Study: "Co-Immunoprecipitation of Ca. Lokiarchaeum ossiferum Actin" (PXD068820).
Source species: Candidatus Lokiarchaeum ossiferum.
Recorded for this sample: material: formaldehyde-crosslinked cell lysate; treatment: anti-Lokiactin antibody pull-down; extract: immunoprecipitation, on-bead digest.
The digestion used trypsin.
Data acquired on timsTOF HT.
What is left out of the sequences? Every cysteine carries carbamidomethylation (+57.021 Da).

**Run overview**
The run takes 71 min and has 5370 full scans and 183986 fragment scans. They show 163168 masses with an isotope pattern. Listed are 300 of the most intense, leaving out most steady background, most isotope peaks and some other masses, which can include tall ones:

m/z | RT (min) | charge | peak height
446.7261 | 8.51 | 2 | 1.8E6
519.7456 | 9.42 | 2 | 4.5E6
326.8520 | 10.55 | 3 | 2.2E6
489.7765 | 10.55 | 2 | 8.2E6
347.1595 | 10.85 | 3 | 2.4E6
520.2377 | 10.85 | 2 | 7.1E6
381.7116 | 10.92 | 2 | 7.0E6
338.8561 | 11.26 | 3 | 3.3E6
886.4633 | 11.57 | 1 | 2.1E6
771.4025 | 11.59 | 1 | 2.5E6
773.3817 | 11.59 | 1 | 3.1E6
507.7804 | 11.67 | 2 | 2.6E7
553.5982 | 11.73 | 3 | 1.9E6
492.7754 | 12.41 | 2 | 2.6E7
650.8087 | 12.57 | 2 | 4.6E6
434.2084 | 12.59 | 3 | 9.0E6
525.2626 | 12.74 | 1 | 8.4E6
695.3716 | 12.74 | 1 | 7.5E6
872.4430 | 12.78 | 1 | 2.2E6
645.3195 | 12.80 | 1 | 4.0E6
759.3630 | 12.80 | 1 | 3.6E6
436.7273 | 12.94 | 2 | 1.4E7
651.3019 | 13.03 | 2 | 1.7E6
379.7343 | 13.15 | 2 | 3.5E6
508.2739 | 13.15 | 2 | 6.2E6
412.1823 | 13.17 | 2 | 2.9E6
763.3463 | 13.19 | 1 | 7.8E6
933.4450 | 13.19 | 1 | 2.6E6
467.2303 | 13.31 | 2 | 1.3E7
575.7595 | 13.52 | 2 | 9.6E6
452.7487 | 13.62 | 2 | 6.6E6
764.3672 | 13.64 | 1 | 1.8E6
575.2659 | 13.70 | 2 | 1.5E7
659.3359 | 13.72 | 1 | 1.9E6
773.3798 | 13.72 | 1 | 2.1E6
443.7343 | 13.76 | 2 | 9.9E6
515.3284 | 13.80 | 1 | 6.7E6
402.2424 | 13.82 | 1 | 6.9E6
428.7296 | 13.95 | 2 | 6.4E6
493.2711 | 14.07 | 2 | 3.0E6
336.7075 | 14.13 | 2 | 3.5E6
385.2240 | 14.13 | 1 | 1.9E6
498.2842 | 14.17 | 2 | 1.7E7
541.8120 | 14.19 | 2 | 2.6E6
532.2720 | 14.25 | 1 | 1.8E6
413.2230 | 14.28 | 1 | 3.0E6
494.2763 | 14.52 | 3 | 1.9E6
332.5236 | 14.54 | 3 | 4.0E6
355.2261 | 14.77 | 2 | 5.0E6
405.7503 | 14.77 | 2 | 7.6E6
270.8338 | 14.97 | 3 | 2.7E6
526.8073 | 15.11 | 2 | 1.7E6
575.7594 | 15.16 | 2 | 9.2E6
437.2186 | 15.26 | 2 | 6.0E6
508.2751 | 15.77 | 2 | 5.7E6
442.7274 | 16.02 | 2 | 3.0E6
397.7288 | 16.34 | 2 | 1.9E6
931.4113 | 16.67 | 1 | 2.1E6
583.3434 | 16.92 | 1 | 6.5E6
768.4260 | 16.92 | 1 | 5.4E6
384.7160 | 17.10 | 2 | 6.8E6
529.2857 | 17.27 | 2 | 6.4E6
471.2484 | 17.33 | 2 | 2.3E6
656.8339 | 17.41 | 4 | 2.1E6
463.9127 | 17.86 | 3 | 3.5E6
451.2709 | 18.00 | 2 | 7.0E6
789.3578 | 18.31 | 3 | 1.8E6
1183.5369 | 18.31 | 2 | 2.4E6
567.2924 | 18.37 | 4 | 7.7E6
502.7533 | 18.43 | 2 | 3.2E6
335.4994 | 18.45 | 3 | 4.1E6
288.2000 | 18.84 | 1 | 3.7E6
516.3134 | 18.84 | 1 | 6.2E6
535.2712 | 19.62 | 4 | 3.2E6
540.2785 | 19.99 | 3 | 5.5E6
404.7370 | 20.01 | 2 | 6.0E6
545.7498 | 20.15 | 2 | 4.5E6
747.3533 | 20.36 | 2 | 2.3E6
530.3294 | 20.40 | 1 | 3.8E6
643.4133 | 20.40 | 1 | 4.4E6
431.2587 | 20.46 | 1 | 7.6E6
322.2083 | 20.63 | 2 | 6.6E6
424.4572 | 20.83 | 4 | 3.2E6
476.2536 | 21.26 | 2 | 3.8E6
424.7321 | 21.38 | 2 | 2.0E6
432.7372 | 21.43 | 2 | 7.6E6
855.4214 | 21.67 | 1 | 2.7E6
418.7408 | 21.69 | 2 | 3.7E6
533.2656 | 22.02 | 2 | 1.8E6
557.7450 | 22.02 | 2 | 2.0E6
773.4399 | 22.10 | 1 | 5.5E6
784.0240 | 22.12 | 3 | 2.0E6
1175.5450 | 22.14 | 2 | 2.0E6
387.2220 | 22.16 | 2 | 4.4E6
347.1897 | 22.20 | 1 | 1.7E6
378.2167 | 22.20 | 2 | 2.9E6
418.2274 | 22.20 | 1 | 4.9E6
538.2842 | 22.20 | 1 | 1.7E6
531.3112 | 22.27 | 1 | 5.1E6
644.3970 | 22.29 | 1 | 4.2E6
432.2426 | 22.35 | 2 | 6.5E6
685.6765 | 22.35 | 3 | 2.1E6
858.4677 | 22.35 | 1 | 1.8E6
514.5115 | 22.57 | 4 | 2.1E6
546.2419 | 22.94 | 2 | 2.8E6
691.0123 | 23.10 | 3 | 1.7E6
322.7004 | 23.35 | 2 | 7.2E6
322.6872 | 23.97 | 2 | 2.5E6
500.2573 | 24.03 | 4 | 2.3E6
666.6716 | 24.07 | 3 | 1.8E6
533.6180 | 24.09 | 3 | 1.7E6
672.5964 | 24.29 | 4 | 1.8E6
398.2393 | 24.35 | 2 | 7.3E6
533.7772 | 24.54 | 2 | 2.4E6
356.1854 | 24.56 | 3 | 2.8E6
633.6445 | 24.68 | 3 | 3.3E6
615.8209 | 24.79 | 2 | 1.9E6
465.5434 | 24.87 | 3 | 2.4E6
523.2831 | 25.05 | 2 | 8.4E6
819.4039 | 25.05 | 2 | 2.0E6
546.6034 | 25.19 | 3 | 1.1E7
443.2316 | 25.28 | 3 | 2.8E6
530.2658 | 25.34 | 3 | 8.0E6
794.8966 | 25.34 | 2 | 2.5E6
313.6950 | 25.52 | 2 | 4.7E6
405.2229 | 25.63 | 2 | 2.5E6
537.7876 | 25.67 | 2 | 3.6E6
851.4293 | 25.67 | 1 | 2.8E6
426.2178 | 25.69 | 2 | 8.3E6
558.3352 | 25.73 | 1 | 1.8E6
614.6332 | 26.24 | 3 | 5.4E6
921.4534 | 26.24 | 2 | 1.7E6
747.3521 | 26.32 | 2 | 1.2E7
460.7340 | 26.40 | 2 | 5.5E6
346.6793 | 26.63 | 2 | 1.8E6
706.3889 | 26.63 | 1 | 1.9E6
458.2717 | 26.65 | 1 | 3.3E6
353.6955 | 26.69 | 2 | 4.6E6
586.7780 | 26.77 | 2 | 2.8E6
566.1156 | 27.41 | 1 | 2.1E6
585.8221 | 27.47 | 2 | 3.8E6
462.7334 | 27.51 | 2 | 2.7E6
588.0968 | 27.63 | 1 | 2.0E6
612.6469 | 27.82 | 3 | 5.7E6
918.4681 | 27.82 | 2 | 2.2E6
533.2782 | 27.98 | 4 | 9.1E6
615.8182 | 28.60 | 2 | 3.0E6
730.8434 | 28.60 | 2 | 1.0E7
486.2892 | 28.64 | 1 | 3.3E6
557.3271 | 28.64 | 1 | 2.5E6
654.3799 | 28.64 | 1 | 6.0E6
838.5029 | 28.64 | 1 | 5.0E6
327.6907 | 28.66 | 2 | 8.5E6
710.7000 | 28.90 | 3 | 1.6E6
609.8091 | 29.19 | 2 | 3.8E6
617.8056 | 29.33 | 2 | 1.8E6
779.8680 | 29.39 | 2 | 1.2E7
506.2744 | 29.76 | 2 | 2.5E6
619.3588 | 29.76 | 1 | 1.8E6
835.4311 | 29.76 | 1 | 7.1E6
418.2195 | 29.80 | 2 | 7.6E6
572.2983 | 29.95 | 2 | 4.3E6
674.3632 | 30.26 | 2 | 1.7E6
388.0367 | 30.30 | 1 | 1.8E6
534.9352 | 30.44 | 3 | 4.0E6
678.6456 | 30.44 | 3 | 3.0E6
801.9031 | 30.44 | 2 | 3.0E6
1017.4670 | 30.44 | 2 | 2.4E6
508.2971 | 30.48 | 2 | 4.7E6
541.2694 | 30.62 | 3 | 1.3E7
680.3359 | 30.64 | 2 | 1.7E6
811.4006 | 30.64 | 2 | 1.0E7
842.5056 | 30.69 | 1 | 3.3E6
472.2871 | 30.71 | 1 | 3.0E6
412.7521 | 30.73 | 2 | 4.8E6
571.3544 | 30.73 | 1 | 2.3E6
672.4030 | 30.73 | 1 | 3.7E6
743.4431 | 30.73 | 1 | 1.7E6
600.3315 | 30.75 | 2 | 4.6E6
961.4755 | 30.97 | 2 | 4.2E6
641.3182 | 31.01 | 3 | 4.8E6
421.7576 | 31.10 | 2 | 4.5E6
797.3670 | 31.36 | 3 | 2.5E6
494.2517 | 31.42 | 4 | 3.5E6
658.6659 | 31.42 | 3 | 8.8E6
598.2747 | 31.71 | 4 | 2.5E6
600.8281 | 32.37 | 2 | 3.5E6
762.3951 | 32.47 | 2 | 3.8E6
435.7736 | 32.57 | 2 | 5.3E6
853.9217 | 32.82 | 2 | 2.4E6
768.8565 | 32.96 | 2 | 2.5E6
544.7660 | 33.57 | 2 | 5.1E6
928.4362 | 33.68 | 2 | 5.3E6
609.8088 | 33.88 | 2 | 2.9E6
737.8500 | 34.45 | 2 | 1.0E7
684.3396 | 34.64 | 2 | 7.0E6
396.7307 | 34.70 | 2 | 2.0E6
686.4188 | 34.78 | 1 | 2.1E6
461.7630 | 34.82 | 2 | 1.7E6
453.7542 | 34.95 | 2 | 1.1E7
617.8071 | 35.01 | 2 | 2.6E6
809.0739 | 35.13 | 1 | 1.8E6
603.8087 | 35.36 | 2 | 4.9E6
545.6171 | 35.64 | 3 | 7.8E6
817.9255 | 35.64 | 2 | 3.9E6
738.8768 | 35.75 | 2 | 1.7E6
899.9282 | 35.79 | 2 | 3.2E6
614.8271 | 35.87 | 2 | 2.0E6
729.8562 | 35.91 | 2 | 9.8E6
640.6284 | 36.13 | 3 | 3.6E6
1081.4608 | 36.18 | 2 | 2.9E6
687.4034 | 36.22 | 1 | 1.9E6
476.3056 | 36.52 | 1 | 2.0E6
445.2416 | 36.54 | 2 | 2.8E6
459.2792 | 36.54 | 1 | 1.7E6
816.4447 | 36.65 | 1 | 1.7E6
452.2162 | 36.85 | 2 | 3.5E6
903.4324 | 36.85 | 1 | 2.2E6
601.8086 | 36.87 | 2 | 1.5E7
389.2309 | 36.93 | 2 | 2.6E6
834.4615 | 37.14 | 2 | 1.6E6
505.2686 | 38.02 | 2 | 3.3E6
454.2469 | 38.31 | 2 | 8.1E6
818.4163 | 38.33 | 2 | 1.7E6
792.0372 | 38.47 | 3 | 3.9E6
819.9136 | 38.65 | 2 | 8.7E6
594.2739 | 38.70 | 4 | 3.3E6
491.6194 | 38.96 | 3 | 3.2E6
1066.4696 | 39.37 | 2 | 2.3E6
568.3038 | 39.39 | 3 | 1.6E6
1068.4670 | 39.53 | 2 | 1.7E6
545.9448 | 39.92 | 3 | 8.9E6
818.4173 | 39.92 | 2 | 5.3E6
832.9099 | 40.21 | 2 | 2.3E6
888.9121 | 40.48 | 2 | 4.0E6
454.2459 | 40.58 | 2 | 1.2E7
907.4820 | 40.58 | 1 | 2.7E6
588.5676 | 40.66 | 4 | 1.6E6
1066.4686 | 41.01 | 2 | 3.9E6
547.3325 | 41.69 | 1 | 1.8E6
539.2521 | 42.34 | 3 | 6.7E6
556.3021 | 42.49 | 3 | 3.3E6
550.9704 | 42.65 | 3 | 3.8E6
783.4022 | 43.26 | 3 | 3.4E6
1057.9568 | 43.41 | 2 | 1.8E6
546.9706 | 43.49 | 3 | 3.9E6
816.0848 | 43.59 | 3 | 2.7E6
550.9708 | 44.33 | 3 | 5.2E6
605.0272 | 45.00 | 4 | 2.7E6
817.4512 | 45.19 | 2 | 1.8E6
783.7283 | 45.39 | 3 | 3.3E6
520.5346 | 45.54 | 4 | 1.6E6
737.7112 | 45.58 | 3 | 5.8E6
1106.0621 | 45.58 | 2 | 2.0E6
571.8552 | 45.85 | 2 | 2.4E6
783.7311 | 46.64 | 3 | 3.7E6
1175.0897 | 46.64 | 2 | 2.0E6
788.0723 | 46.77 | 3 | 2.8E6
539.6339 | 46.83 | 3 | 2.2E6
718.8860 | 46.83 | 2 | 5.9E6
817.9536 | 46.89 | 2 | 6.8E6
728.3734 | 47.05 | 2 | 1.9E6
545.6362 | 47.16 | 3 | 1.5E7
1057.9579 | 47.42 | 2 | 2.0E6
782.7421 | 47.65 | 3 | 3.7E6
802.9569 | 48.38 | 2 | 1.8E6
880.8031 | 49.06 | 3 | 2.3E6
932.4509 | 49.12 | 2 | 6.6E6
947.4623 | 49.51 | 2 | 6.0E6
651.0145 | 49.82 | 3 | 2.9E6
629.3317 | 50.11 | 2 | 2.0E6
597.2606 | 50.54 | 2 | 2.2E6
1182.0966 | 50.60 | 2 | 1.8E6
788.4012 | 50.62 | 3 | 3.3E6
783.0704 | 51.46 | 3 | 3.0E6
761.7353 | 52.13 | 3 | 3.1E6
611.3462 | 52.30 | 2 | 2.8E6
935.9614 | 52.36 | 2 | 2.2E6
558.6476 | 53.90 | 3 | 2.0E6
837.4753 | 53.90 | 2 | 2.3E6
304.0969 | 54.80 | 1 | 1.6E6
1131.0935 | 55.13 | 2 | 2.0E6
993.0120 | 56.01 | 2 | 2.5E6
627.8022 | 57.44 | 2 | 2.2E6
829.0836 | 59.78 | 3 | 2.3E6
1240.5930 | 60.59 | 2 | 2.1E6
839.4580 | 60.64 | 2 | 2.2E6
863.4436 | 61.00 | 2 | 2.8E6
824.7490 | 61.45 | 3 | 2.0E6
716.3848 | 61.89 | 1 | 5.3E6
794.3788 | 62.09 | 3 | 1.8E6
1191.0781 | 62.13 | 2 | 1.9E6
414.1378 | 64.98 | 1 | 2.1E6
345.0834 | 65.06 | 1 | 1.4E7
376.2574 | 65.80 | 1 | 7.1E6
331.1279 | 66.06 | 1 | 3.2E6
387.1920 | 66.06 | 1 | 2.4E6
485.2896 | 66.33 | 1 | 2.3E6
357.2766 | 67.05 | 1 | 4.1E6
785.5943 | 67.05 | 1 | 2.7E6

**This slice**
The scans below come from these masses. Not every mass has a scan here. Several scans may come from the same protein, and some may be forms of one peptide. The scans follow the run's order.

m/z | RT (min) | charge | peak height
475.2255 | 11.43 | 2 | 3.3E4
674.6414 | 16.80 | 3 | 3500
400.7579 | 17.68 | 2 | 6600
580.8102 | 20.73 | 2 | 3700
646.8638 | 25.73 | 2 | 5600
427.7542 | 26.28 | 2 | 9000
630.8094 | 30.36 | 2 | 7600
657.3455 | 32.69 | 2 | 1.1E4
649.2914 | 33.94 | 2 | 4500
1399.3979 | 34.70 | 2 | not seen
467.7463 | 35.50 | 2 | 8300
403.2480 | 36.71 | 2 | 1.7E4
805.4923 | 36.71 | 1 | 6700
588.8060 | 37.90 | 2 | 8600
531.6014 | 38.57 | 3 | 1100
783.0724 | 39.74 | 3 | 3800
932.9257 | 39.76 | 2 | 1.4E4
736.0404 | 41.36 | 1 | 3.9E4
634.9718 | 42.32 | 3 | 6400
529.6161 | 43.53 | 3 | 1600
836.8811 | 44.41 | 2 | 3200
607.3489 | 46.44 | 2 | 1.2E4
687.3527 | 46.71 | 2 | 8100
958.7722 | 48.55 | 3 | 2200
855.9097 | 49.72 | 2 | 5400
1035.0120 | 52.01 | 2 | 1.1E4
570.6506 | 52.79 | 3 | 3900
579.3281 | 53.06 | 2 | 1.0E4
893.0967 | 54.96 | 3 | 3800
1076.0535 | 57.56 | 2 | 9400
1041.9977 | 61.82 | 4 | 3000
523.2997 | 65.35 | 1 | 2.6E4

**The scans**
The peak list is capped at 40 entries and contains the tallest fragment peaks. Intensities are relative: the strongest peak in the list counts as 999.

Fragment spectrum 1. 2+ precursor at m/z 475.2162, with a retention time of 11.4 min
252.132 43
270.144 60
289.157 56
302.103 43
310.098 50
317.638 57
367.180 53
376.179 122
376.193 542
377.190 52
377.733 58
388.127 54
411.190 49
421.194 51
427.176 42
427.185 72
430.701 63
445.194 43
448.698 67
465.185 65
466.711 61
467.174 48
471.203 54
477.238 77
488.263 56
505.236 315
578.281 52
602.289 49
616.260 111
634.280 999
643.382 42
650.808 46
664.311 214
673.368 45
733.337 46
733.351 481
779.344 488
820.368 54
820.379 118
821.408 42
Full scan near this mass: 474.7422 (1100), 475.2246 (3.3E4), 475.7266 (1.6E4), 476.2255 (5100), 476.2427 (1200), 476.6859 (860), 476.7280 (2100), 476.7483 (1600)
Leading candidate: Q[Deamidated]SVEESGGR
Match probability: 95%
Competing matches: QSVEESGGR isolated at M+1 (5%)
A deamidated peptide is hard to tell from a heavier isotope of the unmodified one.
Assignments (first sequence): 289.157 y3; 317.638 y6 2+; 367.180 y7 2+; 376.193 y4; 427.185 b4-H2O; 445.194 b4; 466.711 prec-NH3 2+; 505.236 y5; 616.260 y6-H2O; 634.280 y6; 733.351 y7; 820.379 y8

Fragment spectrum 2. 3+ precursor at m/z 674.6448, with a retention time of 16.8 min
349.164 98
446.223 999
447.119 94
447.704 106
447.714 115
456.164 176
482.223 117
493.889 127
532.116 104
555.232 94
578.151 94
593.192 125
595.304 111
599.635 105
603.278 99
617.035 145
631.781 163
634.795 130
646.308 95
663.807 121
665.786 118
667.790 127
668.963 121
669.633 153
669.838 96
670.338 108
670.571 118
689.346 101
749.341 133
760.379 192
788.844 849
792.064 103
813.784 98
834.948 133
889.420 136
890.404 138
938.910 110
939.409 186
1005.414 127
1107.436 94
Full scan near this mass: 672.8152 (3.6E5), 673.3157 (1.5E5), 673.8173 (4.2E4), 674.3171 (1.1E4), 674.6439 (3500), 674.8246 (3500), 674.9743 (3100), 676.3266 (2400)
Leading candidate: SEYRPAEGDQEAKDPSDK
Match probability: 90%
Source protein: Ig-like domain-containing protein (NEF87_000686, A0ABY6HPE0)
Assignments: 446.223 y4; 668.963 prec-NH3 3+; 689.346 y6; 760.379 y7; 788.844 b14 2+; 889.420 y8; 890.404 b8; 1005.414 b9

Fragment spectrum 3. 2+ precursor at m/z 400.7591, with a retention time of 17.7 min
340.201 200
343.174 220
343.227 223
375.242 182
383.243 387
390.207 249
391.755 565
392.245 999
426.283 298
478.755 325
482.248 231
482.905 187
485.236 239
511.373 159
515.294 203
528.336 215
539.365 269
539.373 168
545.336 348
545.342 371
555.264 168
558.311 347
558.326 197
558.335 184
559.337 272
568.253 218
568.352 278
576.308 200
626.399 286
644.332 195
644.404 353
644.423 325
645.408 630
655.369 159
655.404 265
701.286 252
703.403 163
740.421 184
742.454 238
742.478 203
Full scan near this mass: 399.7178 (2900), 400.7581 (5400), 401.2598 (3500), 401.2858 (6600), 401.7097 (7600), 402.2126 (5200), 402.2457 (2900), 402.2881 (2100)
Leading candidate: RVAVISR
Match probability: 75%
Source protein: Roadblock/LAMTOR2 domain-containing protein (NEF87_004479, A0ABY6I0G4), if the peptide is right
Assignments: 375.242 y3; 391.755 prec-H2O 2+; 392.245 prec-NH3 2+; 426.283 b4; 511.373 a5; 539.365 b5; 545.342 y5; 626.399 b6; 644.404 y6

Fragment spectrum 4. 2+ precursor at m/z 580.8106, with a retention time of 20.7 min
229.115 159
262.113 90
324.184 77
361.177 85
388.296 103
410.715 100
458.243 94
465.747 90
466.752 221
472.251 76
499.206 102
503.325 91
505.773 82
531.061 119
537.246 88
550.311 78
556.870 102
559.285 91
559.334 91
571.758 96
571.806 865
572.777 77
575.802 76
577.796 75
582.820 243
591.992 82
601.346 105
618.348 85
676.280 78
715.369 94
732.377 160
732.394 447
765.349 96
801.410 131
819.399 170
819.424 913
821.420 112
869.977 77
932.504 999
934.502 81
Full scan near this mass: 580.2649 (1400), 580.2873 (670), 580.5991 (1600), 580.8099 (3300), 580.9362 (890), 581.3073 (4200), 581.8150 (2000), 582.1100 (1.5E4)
Leading candidate: EVLSNDDIKK
Match probability: 99%
Source protein: B box-type domain-containing protein (NEF87_002238, A0ABY6HR17)
Assignments: 229.115 b2; 388.296 y3; 458.243 y8-NH3 2+; 466.752 y8 2+; 503.325 y4; 571.806 prec-H2O 2+; 618.348 y5; 715.369 y6-NH3; 732.394 y6; 801.410 y7-H2O; 819.424 y7; 932.504 y8

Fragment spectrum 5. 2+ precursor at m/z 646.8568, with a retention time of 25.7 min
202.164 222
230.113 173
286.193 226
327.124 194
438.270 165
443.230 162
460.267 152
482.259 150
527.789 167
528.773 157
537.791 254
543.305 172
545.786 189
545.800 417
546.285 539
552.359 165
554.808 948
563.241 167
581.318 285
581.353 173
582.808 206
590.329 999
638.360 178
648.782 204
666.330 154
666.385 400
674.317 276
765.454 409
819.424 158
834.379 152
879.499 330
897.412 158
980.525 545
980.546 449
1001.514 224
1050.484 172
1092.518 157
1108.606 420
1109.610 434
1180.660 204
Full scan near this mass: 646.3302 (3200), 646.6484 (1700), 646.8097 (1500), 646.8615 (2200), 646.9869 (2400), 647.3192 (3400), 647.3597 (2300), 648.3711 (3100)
Leading candidate: IAQTNVDLYKK
Match probability: 99%
Source protein: Dihydromethanophenazine:CoB--CoM heterodisulfide reductase subunit D (NEF87_000687, A0ABY6HLL8)
Assignments: 230.113 QT internal; 438.270 y3; 443.230 QTNV internal; 482.259 y8-NH3 2+; 545.800 y9-H2O 2+; 554.808 y9 2+; 581.318 y10-H2O 2+; 590.329 y10 2+; 638.360 prec-NH3 2+; 666.385 y5; 765.454 y6; 879.499 y7; 980.546 y8; 1108.606 y9; 1109.610 y9 iso1

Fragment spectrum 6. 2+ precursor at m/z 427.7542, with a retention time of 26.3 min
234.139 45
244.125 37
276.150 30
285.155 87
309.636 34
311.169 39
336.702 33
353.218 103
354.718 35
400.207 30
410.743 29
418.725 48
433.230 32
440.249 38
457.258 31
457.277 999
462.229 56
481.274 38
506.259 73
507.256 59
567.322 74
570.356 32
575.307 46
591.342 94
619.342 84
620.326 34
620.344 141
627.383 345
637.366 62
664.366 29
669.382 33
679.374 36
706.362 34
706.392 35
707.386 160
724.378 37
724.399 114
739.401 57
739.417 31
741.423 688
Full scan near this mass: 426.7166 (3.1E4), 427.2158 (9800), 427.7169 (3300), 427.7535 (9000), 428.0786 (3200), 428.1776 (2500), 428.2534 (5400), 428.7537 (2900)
Leading candidate: INGIPVNK
Match probability: 80%
Source protein: 30S ribosomal protein S9 (NEF87_004045, A0ABY6HW72), if the peptide is right
Assignments: 244.125 y2-NH3; 285.155 b3; 311.169 PVN internal; 440.249 y4-NH3; 457.277 y4; 570.356 y5; 627.383 y6; 724.399 y7-NH3; 741.423 y7

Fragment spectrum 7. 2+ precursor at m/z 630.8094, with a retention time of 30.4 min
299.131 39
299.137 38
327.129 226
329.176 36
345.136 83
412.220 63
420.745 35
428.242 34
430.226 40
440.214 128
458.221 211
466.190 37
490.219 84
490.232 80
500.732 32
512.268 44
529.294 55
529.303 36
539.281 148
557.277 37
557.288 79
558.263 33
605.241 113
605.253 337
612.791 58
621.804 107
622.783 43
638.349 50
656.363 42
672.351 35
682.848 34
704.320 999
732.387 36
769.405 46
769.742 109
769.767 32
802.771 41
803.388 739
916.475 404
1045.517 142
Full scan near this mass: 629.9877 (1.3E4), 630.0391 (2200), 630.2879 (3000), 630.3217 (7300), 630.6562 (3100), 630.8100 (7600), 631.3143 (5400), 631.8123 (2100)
Leading candidate: GGTELVVDEADR
Match probability: 99%
Source protein: Thermosome subunit alpha (NEF87_003649, A0ABY6HV21)
Assignments: 327.129 b4-H2O; 345.136 b4; 430.226 a5; 440.214 b5-H2O; 458.221 b5; 490.232 y4; 529.294 a6; 539.281 b6-H2O; 557.288 b6; 605.253 y5; 621.804 prec-H2O 2+; 638.349 b7-H2O; 656.363 b7; 704.320 y6; 803.388 y7; 916.475 y8; 1045.517 y9

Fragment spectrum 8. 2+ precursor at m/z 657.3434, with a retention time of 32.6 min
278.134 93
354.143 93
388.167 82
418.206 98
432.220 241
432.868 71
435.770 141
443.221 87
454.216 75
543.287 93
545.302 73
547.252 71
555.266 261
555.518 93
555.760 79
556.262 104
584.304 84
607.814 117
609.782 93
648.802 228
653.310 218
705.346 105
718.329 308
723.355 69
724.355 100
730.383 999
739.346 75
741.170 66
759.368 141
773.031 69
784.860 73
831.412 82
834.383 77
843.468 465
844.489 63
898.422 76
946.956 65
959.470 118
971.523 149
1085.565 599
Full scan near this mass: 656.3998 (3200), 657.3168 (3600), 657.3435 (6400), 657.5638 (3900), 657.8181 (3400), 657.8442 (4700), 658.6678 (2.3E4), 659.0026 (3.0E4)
Leading candidate: VEGGGALGQIDAAR
Match probability: 99%
Source protein: 30S ribosomal protein S9 (NEF87_004045, A0ABY6HW72)
Assignments: 432.220 y4; 543.287 y12 2+; 545.302 y5; 584.304 b7; 607.814 y13 2+; 730.383 y7; 843.468 y8; 971.523 y10; 1085.565 y12

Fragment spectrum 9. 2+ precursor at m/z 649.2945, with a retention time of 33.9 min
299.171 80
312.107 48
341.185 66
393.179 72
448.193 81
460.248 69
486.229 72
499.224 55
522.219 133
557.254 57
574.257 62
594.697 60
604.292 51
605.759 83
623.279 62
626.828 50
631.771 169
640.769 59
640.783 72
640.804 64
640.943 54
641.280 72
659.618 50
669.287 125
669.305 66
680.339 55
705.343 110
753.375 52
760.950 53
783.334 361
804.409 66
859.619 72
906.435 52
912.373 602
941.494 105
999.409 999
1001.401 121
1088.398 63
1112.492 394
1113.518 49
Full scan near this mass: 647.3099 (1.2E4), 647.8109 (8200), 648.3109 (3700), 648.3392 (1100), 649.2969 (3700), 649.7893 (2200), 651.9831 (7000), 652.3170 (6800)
Leading candidate: ANLSENFEMDK
Match probability: 99%
Source protein: Roadblock/LAMTOR2 domain-containing protein (NEF87_004479, A0ABY6I0G4)
Assignments: 299.171 b3; 393.179 y3; 522.219 y4; 640.783 prec-NH3 2+; 641.280 prec-NH3 2+ iso1; 669.287 y5; 783.334 y6; 912.373 y7; 999.409 y8; 1112.492 y9

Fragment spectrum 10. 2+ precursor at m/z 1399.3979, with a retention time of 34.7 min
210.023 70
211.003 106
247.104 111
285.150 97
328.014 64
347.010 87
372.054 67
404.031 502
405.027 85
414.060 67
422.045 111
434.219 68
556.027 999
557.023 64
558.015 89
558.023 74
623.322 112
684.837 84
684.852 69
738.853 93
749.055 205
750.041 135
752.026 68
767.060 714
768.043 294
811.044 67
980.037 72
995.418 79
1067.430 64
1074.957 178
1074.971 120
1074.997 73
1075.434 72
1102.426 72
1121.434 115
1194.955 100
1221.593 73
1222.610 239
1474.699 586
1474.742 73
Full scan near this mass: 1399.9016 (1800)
Leading candidate: no peptide assigned

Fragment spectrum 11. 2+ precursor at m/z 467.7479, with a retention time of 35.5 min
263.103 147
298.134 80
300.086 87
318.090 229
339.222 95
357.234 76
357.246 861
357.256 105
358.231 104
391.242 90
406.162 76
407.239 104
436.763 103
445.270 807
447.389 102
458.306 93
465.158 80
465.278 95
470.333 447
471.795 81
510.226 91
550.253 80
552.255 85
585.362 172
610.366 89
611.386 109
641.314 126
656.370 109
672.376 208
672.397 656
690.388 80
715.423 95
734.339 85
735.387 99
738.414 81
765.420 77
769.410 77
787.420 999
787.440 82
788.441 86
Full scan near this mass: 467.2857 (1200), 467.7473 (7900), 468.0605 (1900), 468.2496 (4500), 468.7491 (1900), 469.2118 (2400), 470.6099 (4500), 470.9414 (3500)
Leading candidate: FDSDIPIK
Match probability: 99%
Source protein: Dihydromethanophenazine:CoB--CoM heterodisulfide reductase subunit D (NEF87_000687, A0ABY6HLL8)
Assignments: 263.103 b2; 357.246 y3; 465.158 b4; 470.333 y4; 585.362 y5; 672.397 y6; 769.410 y7-H2O; 787.420 y7

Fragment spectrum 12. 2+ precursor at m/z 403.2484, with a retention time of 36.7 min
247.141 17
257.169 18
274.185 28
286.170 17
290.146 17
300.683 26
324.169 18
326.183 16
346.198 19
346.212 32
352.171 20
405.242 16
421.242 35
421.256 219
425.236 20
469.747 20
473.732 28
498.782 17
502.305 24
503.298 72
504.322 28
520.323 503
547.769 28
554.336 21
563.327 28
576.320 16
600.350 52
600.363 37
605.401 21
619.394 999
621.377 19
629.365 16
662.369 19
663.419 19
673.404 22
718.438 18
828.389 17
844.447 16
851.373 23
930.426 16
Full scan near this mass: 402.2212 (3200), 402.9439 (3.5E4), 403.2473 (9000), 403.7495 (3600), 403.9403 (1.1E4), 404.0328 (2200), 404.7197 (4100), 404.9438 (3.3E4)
Leading candidate: SVVVFVR
Match probability: 98%
Source protein: Thermosome subunit alpha (NEF87_003649, A0ABY6HV21)
Assignments: 274.185 y2; 346.212 VVF internal; 421.256 y3; 503.298 y4-NH3; 520.323 y4; 619.394 y5

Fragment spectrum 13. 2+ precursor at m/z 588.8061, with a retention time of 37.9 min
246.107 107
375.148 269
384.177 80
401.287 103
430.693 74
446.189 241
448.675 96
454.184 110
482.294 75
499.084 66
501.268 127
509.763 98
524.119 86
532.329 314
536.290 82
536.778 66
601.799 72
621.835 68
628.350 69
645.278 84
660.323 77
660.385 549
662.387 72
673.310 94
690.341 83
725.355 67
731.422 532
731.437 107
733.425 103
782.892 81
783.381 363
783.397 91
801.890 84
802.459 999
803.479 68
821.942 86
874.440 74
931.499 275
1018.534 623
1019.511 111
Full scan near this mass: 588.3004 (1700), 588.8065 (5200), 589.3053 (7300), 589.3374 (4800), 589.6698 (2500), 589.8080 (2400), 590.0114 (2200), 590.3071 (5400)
Leading candidate: SASEAAQMILR
Match probability: 99%
Source protein: Thermosome subunit alpha (NEF87_003649, A0ABY6HV21)
Assignments: 246.107 b3; 375.148 b4; 401.287 y3; 446.189 b5; 509.763 y9 2+; 532.329 y4; 536.290 y10-H2O 2+; 536.778 y10-NH3 2+; 645.278 b7; 660.385 y5; 731.422 y6; 802.459 y7; 931.499 y8; 1018.534 y9

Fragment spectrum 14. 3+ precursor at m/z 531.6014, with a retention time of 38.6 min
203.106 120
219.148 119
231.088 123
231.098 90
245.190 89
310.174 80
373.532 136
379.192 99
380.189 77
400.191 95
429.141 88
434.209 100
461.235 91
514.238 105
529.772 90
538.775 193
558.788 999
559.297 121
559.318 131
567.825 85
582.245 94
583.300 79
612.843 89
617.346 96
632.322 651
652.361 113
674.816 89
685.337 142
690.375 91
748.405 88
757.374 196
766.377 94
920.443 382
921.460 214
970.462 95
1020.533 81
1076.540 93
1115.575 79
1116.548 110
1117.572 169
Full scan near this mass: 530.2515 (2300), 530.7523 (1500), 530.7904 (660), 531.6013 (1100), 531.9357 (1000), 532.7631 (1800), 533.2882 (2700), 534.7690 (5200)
Leading candidate: TEVFPVYSHISGEK
Match probability: 90%
Source protein: Uncharacterized protein (NEF87_000596, A0ABY6HP55)
Assignments: 203.106 a2; 231.098 b2; 379.192 y7 2+; 558.788 y10 2+; 632.322 y11 2+; 757.374 y7; 920.443 y8; 1116.548 y10

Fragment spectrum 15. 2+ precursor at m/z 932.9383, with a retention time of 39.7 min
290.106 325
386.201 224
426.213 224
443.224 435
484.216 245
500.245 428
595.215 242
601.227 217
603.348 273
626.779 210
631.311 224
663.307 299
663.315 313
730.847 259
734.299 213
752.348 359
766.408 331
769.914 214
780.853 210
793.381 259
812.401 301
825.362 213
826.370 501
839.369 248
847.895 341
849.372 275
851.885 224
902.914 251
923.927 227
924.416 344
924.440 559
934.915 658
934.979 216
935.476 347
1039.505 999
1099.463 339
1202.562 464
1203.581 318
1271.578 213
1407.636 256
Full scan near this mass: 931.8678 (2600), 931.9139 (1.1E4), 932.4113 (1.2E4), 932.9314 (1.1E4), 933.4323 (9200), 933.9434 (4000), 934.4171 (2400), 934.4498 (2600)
Leading candidate: VAGNTGYYGDTYSLEVR
Match probability: 90%
Source protein: Ig-like domain-containing protein (NEF87_000686, A0ABY6HPE0)
Assignments: 386.201 y3-NH3; 443.224 b5; 500.245 b6; 603.348 y5; 663.307 b7; 766.408 y6; 826.370 b8; 839.369 y15-NH3 2+; 847.895 y15 2+; 923.927 prec-H2O 2+; 924.416 prec-NH3 2+; 1039.505 y9; 1099.463 b11; 1202.562 y10

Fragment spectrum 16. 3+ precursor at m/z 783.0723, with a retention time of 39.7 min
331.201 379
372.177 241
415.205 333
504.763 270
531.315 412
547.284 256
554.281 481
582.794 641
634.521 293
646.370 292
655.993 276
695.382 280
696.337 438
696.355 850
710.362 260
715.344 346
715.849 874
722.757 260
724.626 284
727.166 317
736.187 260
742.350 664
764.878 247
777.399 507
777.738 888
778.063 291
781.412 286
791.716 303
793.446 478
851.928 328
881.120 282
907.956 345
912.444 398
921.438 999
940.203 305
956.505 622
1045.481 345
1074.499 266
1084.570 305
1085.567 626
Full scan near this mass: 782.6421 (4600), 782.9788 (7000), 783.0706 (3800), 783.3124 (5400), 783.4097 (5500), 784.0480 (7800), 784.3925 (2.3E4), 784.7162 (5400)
Leading candidate: QRLHEVQDTGVQYFITTSPK
Match probability: 90%
Source protein: Dihydromethanophenazine:CoB--CoM heterodisulfide reductase subunit D (NEF87_000687, A0ABY6HLL8)
Assignments: 331.201 y3; 554.281 b9 2+; 582.794 b10 2+; 646.370 y6; 696.355 b12 2+; 777.399 prec-NH3 3+; 777.738 prec-NH3 3+ iso1; 793.446 y7; 907.956 b15 2+; 956.505 y8; 1084.570 y9

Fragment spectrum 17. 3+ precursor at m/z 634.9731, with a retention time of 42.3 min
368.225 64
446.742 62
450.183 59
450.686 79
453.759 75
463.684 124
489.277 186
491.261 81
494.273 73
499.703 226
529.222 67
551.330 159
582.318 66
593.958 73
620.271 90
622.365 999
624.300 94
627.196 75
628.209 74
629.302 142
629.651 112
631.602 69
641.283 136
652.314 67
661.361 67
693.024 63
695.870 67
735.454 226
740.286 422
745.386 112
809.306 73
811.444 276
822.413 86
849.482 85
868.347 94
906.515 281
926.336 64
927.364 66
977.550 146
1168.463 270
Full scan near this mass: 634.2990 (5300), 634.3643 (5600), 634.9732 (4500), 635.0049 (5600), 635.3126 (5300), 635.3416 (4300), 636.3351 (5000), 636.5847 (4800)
Leading candidate: DSGHDDLWAGNIATFRK
Match probability: 99%
Source protein: Dihydromethanophenazine:CoB--CoM heterodisulfide reductase subunit D (NEF87_000687, A0ABY6HLL8)
Assignments: 368.225 y6 2+; 453.759 y8 2+; 463.684 b8 2+; 489.277 y9 2+; 551.330 y4; 582.318 y10 2+; 622.365 y5; 627.196 b6; 629.302 prec-NH3 3+; 641.283 b12 2+; 735.454 y6; 740.286 b7; 745.386 y13-NH3 2+; 822.413 y14 2+; 849.482 y7; 906.515 y8; 977.550 y9; 1168.463 b11

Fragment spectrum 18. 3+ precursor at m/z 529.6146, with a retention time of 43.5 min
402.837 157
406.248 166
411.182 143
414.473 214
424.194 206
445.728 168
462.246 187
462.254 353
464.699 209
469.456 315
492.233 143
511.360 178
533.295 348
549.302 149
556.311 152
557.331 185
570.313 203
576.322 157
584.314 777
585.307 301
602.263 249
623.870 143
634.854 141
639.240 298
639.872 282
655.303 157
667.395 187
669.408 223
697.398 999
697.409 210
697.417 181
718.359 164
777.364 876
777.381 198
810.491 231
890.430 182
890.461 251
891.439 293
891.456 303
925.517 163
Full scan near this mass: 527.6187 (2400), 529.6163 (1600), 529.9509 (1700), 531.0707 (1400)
Leading candidate: IRANELIDEAISDK
Match probability: 90%
Source protein: B box-type domain-containing protein (NEF87_002238, A0ABY6HR17)
Assignments: 445.728 y8 2+; 462.254 y4; 533.295 y5; 584.314 b5; 669.408 a6; 697.398 b6; 777.364 y7; 810.491 b7; 890.461 y8; 925.517 b8

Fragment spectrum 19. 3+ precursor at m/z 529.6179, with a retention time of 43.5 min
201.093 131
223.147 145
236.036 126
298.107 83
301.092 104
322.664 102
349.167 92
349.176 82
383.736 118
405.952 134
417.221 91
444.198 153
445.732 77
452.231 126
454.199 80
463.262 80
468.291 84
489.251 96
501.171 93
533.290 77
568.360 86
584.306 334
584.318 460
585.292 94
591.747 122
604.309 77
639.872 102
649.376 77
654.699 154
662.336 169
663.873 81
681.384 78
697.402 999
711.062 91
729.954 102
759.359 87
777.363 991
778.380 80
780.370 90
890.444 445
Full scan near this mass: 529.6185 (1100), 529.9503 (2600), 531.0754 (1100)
The same precursor as scan 18 and at about the same time. Recurring here: that scan's b5, b6, y5, y7, y8 and y8 2+.
Leading candidate: IRANELIDEAISDK
Match probability: 90%
Source protein: B box-type domain-containing protein (NEF87_002238, A0ABY6HR17)
Assignments: 322.664 y6-H2O 2+; 349.167 y3; 445.732 y8 2+; 463.262 b8 2+; 533.290 y5; 584.318 b5; 662.336 y6; 697.402 b6; 759.359 y7-H2O; 777.363 y7; 890.444 y8

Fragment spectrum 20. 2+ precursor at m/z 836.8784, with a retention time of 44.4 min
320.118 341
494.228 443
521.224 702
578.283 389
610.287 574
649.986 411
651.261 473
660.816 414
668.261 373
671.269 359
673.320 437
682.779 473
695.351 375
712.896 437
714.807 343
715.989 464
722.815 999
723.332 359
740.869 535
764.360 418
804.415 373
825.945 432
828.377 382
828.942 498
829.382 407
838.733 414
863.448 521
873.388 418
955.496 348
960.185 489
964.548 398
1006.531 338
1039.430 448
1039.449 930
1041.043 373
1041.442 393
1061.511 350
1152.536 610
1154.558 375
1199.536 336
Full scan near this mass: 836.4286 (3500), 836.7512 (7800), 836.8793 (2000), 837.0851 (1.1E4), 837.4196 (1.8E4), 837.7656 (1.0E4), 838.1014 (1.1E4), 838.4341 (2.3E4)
Leading candidate: IDYEINEWYGNEK
Match probability: 90%
Source protein: Ig-like domain-containing protein (NEF87_000686, A0ABY6HPE0)
Assignments: 521.224 b4; 610.287 y5; 722.815 y11 2+; 828.377 prec-NH3 2+; 1039.449 y8; 1152.536 y9

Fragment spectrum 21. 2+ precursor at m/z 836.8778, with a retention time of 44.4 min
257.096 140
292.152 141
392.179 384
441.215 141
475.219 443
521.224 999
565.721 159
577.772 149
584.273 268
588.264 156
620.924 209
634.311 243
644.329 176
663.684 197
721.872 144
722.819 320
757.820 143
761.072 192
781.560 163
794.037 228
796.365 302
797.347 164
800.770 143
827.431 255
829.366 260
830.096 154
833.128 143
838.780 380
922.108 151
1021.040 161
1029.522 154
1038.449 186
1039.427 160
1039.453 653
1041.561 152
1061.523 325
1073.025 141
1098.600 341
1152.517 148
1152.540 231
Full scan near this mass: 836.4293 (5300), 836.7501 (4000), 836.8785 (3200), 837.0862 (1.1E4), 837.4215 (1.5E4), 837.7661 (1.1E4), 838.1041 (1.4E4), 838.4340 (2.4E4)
Same precursor as scan 20 and at about the same time. The peaks in common include scan 20's b4, y8, y9 and y11 2+.
Leading candidate: IDYEINEWYGNEK
Match probability: 90%
Source protein: Ig-like domain-containing protein (NEF87_000686, A0ABY6HPE0)
Assignments: 392.179 b3; 521.224 b4; 634.311 b5; 722.819 y11 2+; 796.365 y6; 1039.453 y8; 1152.540 y9

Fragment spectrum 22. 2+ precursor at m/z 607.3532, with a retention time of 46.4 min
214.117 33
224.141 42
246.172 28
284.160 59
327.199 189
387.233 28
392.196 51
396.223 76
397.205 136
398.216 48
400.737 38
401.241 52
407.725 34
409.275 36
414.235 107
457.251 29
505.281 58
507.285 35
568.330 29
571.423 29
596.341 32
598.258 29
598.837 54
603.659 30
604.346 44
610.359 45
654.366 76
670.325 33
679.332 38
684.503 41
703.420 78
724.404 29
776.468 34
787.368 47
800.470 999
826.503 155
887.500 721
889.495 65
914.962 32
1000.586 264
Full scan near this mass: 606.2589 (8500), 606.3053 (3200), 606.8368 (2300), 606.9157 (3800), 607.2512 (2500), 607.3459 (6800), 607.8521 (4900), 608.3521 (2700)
Leading candidate: VNISPVVLNMK
Match probability: 99%
Source protein: Dihydromethanophenazine:CoB--CoM heterodisulfide reductase subunit D (NEF87_000687, A0ABY6HLL8)
Assignments: 214.117 b2; 284.160 SPV internal; 327.199 b3; 392.196 y3; 396.223 b4-H2O; 397.205 b4-NH3; 400.737 y7 2+; 414.235 b4; 505.281 y4; 598.837 prec-NH3 2+; 604.346 y5; 610.359 b6; 654.366 PVVLNM internal; 703.420 y6; 800.470 y7; 887.500 y8; 1000.586 y9

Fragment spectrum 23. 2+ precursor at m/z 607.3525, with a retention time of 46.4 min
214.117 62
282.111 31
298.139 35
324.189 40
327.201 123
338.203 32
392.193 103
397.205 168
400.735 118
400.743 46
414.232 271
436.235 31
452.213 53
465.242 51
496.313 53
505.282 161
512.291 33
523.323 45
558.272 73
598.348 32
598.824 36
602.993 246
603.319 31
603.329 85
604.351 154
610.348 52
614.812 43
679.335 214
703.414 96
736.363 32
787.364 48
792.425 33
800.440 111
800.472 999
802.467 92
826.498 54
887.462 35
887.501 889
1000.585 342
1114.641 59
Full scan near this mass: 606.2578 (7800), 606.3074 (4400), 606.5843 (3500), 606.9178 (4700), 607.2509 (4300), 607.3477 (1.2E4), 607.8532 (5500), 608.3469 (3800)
Same precursor as scan 22 and at about the same time. Recurring here: that scan's y3, y4, y5, y6, y7, y7 2+, y8 and y9.
Leading candidate: VNISPVVLNMK
Match probability: 99%
Source protein: Dihydromethanophenazine:CoB--CoM heterodisulfide reductase subunit D (NEF87_000687, A0ABY6HLL8)
Assignments: 214.117 b2; 327.201 b3; 392.193 y3; 397.205 b4-NH3; 400.743 y7 2+; 414.232 b4; 505.282 y4; 523.323 PVVLN internal; 598.348 prec-H2O 2+; 604.351 y5; 610.348 b6; 703.414 y6; 800.472 y7; 887.501 y8; 1000.585 y9; 1114.641 y10

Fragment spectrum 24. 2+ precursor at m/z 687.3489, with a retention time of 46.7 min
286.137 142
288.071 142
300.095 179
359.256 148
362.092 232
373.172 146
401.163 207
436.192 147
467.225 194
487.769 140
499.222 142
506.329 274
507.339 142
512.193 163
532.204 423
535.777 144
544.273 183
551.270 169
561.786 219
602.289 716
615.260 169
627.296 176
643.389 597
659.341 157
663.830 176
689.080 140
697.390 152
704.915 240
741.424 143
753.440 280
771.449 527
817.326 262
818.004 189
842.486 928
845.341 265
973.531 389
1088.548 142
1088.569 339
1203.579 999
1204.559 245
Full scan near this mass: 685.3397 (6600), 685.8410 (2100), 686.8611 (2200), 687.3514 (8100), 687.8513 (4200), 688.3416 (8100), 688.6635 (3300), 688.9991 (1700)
Leading candidate: GIDDMAQHFLVK
Match probability: 99%
Source protein: Thermosome subunit alpha (NEF87_003649, A0ABY6HV21)
Assignments: 286.137 b3; 373.172 a4; 401.163 b4; 506.329 y4; 532.204 b5; 535.777 y9-H2O 2+; 602.289 y10 2+; 643.389 y5; 771.449 y6; 842.486 y7; 973.531 y8; 1088.548 y9; 1203.579 y10

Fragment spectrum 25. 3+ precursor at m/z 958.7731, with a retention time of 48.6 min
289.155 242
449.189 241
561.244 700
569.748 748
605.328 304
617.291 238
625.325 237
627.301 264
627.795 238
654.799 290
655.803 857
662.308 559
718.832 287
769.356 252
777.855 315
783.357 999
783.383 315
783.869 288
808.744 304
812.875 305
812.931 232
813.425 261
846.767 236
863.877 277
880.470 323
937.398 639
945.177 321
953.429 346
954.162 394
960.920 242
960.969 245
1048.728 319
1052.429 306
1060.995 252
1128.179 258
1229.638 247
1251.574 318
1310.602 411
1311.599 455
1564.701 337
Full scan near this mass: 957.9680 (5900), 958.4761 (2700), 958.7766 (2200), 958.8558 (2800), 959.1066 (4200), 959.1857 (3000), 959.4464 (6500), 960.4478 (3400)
Leading candidate: DLQMHDPETAIANQPIYNCLTCNR
Match probability: 90%
Source protein: Dihydromethanophenazine:CoB--CoM heterodisulfide reductase subunit D (NEF87_000687, A0ABY6HLL8)
Assignments: 449.189 y3; 569.748 b10 2+; 617.291 b11-H2O 2+; 655.803 y10 2+; 718.832 b13 2+; 937.398 y7; 1251.574 b11; 1310.602 y10; 1311.599 y10 iso1; 1564.701 b14

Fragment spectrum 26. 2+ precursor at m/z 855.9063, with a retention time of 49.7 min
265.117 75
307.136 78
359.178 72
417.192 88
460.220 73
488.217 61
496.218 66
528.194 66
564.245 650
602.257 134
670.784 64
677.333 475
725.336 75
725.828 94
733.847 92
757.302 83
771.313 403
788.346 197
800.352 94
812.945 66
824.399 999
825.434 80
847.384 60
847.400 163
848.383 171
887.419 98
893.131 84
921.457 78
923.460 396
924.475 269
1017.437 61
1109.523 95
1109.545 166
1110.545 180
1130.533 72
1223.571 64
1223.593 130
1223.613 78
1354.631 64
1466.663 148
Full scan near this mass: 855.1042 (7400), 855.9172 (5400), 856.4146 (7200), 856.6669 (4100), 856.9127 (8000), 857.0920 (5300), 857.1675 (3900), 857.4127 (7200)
Leading candidate: IMNENWVFIEQCK
Match probability: 99%
Source protein: Thermosome subunit alpha (NEF87_003649, A0ABY6HV21)
Assignments: 359.178 b3; 417.192 y3-H2O; 460.220 a4; 488.217 b4; 564.245 y4; 602.257 b5; 677.333 y5; 725.336 y11-NH3 2+; 733.847 y11 2+; 771.313 b6-NH3; 788.346 b6; 824.399 y6; 847.384 prec-NH3 2+; 887.419 b7; 923.460 y7; 1017.437 b8-NH3; 1109.545 y8; 1110.545 y8 iso1; 1130.533 b9-NH3; 1223.593 y9; 1466.663 y11

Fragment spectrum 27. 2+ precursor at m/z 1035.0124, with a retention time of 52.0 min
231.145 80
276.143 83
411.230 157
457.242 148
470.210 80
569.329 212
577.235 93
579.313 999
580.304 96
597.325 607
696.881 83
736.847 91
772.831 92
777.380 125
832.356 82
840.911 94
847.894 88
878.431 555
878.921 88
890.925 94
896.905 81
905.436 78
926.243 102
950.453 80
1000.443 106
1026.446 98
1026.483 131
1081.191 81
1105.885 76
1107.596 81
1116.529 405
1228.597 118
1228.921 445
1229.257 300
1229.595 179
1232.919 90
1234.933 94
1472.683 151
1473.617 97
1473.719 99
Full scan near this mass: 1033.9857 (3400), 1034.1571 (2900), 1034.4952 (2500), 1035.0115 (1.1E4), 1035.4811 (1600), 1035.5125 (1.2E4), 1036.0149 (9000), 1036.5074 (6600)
Leading candidate: EALPSVPGMAPGEEISDLEK
Match probability: 60%
Source protein: Snf7 family protein (NEF87_001478, A0ABY6HNU2), if the peptide is right
Assignments: 411.230 b4; 569.329 a6; 579.313 b6-H2O; 597.325 b6; 736.847 y14 2+; 777.380 y15-H2O 2+; 878.431 y17 2+; 1026.483 prec-NH3 2+; 1116.529 y10; 1472.683 y14

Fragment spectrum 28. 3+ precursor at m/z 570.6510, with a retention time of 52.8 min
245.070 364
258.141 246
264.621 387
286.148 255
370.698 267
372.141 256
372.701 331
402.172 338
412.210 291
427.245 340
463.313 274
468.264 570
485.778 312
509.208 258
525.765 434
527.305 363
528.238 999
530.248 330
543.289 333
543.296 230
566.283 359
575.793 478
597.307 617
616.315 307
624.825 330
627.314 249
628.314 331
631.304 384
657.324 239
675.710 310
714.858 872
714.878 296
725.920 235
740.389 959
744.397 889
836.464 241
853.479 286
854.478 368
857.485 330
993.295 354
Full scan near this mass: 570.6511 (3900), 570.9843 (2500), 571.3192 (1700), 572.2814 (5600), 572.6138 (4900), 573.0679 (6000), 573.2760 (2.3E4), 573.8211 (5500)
Leading candidate: MKIEELLIIVHDEK
Match probability: 99%
Source protein: 30S ribosomal protein S9 (NEF87_004045, A0ABY6HW72)
Assignments: 258.141 y2-H2O; 264.621 y4 2+; 370.698 y6 2+; 372.701 b6 2+; 427.245 y7 2+; 485.778 b8 2+; 528.238 y4; 627.314 y5; 631.304 b5; 725.920 y12 2+; 740.389 y6; 744.397 b6; 836.464 y7-NH3; 853.479 y7; 857.485 b7

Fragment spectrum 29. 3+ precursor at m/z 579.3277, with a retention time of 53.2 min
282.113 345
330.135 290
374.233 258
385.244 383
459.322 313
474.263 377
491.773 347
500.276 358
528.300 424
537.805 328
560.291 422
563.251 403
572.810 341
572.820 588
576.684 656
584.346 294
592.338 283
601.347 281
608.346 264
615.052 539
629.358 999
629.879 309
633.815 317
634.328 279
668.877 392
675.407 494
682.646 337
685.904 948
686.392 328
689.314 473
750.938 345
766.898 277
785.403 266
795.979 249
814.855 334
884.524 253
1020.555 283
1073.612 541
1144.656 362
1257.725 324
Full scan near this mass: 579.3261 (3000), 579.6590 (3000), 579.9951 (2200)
Leading candidate: FAFILAGNQVTDALKK
Match probability: 90%
Source protein: Roadblock/LAMTOR2 domain-containing protein (NEF87_004479, A0ABY6I0G4)
Assignments: 459.322 y4; 500.276 y9-NH3 2+; 528.300 y10-H2O 2+; 572.820 y11 2+; 592.338 b5; 629.358 y12 2+; 675.407 y6; 685.904 y13 2+; 750.938 y14-NH3 2+; 884.524 y8-H2O; 1073.612 y10; 1257.725 y12

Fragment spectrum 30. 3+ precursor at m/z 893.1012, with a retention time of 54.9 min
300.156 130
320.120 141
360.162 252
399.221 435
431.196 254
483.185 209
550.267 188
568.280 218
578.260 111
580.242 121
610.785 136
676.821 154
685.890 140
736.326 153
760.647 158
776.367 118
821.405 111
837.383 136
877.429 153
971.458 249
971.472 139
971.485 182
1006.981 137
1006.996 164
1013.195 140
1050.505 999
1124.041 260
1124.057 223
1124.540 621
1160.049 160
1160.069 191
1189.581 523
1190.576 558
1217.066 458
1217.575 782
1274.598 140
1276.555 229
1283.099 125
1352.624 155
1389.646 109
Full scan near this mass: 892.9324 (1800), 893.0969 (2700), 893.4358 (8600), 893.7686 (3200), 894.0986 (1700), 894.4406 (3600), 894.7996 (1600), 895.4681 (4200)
Leading candidate: IMDAFSATSINSYYETSGGWHIVK
Match probability: 90%
Source protein: Ig-like domain-containing protein (NEF87_000686, A0ABY6HPE0)
Assignments: 360.162 b3; 431.196 b4; 550.267 a5; 578.260 b5; 736.326 b7; 837.383 b8; 877.429 y15 2+; 971.472 y17 2+; 1006.996 y18 2+; 1050.505 y19 2+; 1124.041 y20 2+; 1124.540 y20 2+ iso1; 1217.066 y22 2+; 1217.575 y22 2+ iso1

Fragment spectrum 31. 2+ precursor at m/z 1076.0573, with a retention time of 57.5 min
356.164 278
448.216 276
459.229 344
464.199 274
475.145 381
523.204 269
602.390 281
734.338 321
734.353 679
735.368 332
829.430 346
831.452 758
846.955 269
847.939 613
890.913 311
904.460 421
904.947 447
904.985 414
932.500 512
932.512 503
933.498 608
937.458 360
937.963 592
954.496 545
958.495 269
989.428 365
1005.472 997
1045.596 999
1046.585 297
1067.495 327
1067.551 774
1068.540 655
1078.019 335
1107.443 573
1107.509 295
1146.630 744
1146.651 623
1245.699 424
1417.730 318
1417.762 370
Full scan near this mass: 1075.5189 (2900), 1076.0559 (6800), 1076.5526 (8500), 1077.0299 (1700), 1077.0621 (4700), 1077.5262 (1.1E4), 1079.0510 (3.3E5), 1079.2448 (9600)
Leading candidate: MLVDQFGDVTITNDGATILK
Match probability: 90%
Source protein: Thermosome subunit alpha (NEF87_003649, A0ABY6HV21)
Assignments: 459.229 b4; 602.390 y6; 734.353 b6; 831.452 y8; 846.955 y16 2+; 904.460 y17 2+; 932.500 y9; 933.498 y9 iso1; 1005.472 b9; 1045.596 y10; 1067.551 prec-NH3 2+; 1146.630 y11; 1245.699 y12; 1417.762 y14

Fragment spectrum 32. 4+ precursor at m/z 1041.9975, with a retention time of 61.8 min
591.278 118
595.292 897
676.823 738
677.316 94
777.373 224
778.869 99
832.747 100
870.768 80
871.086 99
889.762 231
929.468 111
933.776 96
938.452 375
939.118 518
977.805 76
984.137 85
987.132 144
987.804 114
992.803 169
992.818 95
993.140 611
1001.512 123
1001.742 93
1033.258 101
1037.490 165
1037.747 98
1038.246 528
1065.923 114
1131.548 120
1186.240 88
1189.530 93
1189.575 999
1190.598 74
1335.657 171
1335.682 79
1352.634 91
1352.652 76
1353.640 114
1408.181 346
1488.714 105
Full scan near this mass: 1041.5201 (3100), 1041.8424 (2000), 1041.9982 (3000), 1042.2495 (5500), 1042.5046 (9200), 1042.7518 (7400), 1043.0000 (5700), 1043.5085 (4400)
Leading candidate: VYTMGPPREELSSRSVSLTCMINGFYPSDISVEWEK
Match probability: 60%
Assignments: 591.278 y4; 595.292 y10 2+; 676.823 y11 2+; 777.373 y6; 778.869 y13 2+; 938.452 b25 3+; 992.803 b26 3+; 1037.490 prec-H2O 4+; 1037.747 prec-NH3 4+; 1189.575 y10; 1352.634 y11; 1353.640 y11 iso1; 1488.714 b26 2+

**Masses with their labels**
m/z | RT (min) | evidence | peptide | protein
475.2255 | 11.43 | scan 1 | Q[Deamidated]SVEESGGR | -
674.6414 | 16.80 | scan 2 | SEYRPAEGDQEAKDPSDK | Ig-like domain-containing protein (A0ABY6HPE0)
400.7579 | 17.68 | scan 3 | RVAVISR (uncertain) | Roadblock/LAMTOR2 domain-containing protein (A0ABY6I0G4), if the peptide is right
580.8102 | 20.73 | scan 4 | EVLSNDDIKK | B box-type domain-containing protein (A0ABY6HR17)
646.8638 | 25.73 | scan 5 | IAQTNVDLYKK | Dihydromethanophenazine:CoB--CoM heterodisulfide reductase subunit D (A0ABY6HLL8)
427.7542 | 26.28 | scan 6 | INGIPVNK (uncertain) | 30S ribosomal protein S9 (A0ABY6HW72), if the peptide is right
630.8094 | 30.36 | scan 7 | GGTELVVDEADR | Thermosome subunit alpha (A0ABY6HV21)
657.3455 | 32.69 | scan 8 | VEGGGALGQIDAAR | 30S ribosomal protein S9 (A0ABY6HW72)
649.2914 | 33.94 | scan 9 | ANLSENFEMDK | Roadblock/LAMTOR2 domain-containing protein (A0ABY6I0G4)
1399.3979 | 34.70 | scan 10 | unknown | -
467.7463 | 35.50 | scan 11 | FDSDIPIK | Dihydromethanophenazine:CoB--CoM heterodisulfide reductase subunit D (A0ABY6HLL8)
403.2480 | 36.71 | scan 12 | SVVVFVR | Thermosome subunit alpha (A0ABY6HV21)
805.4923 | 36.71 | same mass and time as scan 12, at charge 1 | SVVVFVR | Thermosome subunit alpha (A0ABY6HV21)
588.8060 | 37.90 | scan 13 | SASEAAQMILR | Thermosome subunit alpha (A0ABY6HV21)
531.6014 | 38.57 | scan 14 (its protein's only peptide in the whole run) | TEVFPVYSHISGEK | Uncharacterized protein (A0ABY6HP55) (rests on one peptide)
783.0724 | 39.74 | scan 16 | QRLHEVQDTGVQYFITTSPK | Dihydromethanophenazine:CoB--CoM heterodisulfide reductase subunit D (A0ABY6HLL8)
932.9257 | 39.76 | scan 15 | VAGNTGYYGDTYSLEVR | Ig-like domain-containing protein (A0ABY6HPE0)
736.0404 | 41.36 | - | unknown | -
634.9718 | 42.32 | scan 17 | DSGHDDLWAGNIATFRK | Dihydromethanophenazine:CoB--CoM heterodisulfide reductase subunit D (A0ABY6HLL8)
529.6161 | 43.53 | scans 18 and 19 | IRANELIDEAISDK | B box-type domain-containing protein (A0ABY6HR17)
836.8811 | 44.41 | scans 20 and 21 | IDYEINEWYGNEK | Ig-like domain-containing protein (A0ABY6HPE0)
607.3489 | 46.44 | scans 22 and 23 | VNISPVVLNMK | Dihydromethanophenazine:CoB--CoM heterodisulfide reductase subunit D (A0ABY6HLL8)
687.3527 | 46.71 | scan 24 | GIDDMAQHFLVK | Thermosome subunit alpha (A0ABY6HV21)
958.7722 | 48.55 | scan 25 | DLQMHDPETAIANQPIYNCLTCNR | Dihydromethanophenazine:CoB--CoM heterodisulfide reductase subunit D (A0ABY6HLL8)
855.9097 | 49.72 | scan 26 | IMNENWVFIEQCK | Thermosome subunit alpha (A0ABY6HV21)
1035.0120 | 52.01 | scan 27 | EALPSVPGMAPGEEISDLEK (uncertain) | Snf7 family protein (A0ABY6HNU2), if the peptide is right
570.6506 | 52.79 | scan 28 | MKIEELLIIVHDEK | 30S ribosomal protein S9 (A0ABY6HW72)
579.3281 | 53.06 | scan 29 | FAFILAGNQVTDALKK | Roadblock/LAMTOR2 domain-containing protein (A0ABY6I0G4)
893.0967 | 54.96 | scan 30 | IMDAFSATSINSYYETSGGWHIVK | Ig-like domain-containing protein (A0ABY6HPE0)
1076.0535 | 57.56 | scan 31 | MLVDQFGDVTITNDGATILK | Thermosome subunit alpha (A0ABY6HV21)
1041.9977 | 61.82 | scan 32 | VYTMGPPREELSSRSVSLTCMINGFYPSDISVEWEK (uncertain) | -
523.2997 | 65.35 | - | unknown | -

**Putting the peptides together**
- Scans 2, 15, 20, 21 and 30: 4 peptides of Ig-like domain-containing protein (NEF87_000686, A0ABY6HPE0). These scans cover residues 155-178, 635-664 and 1075-1092 of its 1419 residues.
- Scans 4, 18 and 19: 2 peptides of B box-type domain-containing protein (NEF87_002238, A0ABY6HR17). These scans cover residues 145-154 and 190-203 of its 207 residues.
- Scans 5, 11, 16, 17, 22, 23 and 25: 6 peptides of Dihydromethanophenazine:CoB--CoM heterodisulfide reductase subunit D (NEF87_000687, A0ABY6HLL8). These scans cover residues 42-65, 180-218, 338-357 and 365-372 of its 383 residues.
- Scans 7, 12, 13, 24, 26 and 31: 6 peptides of Thermosome subunit alpha (NEF87_003649, A0ABY6HV21). These scans cover residues 51-70, 296-307, 355-367, 371-389 and 508-518 of its 561 residues.
- Scans 8 and 28: 2 peptides of 30S ribosomal protein S9 (NEF87_004045, A0ABY6HW72). These scans cover residues 43-56 and 66-79 of its 133 residues. Scan 6 may belong here too.
- Scans 9 and 29: 2 peptides of Roadblock/LAMTOR2 domain-containing protein (NEF87_004479, A0ABY6I0G4). These scans cover residues 121-136 and 154-164 of its 463 residues. Scan 3 may belong here too.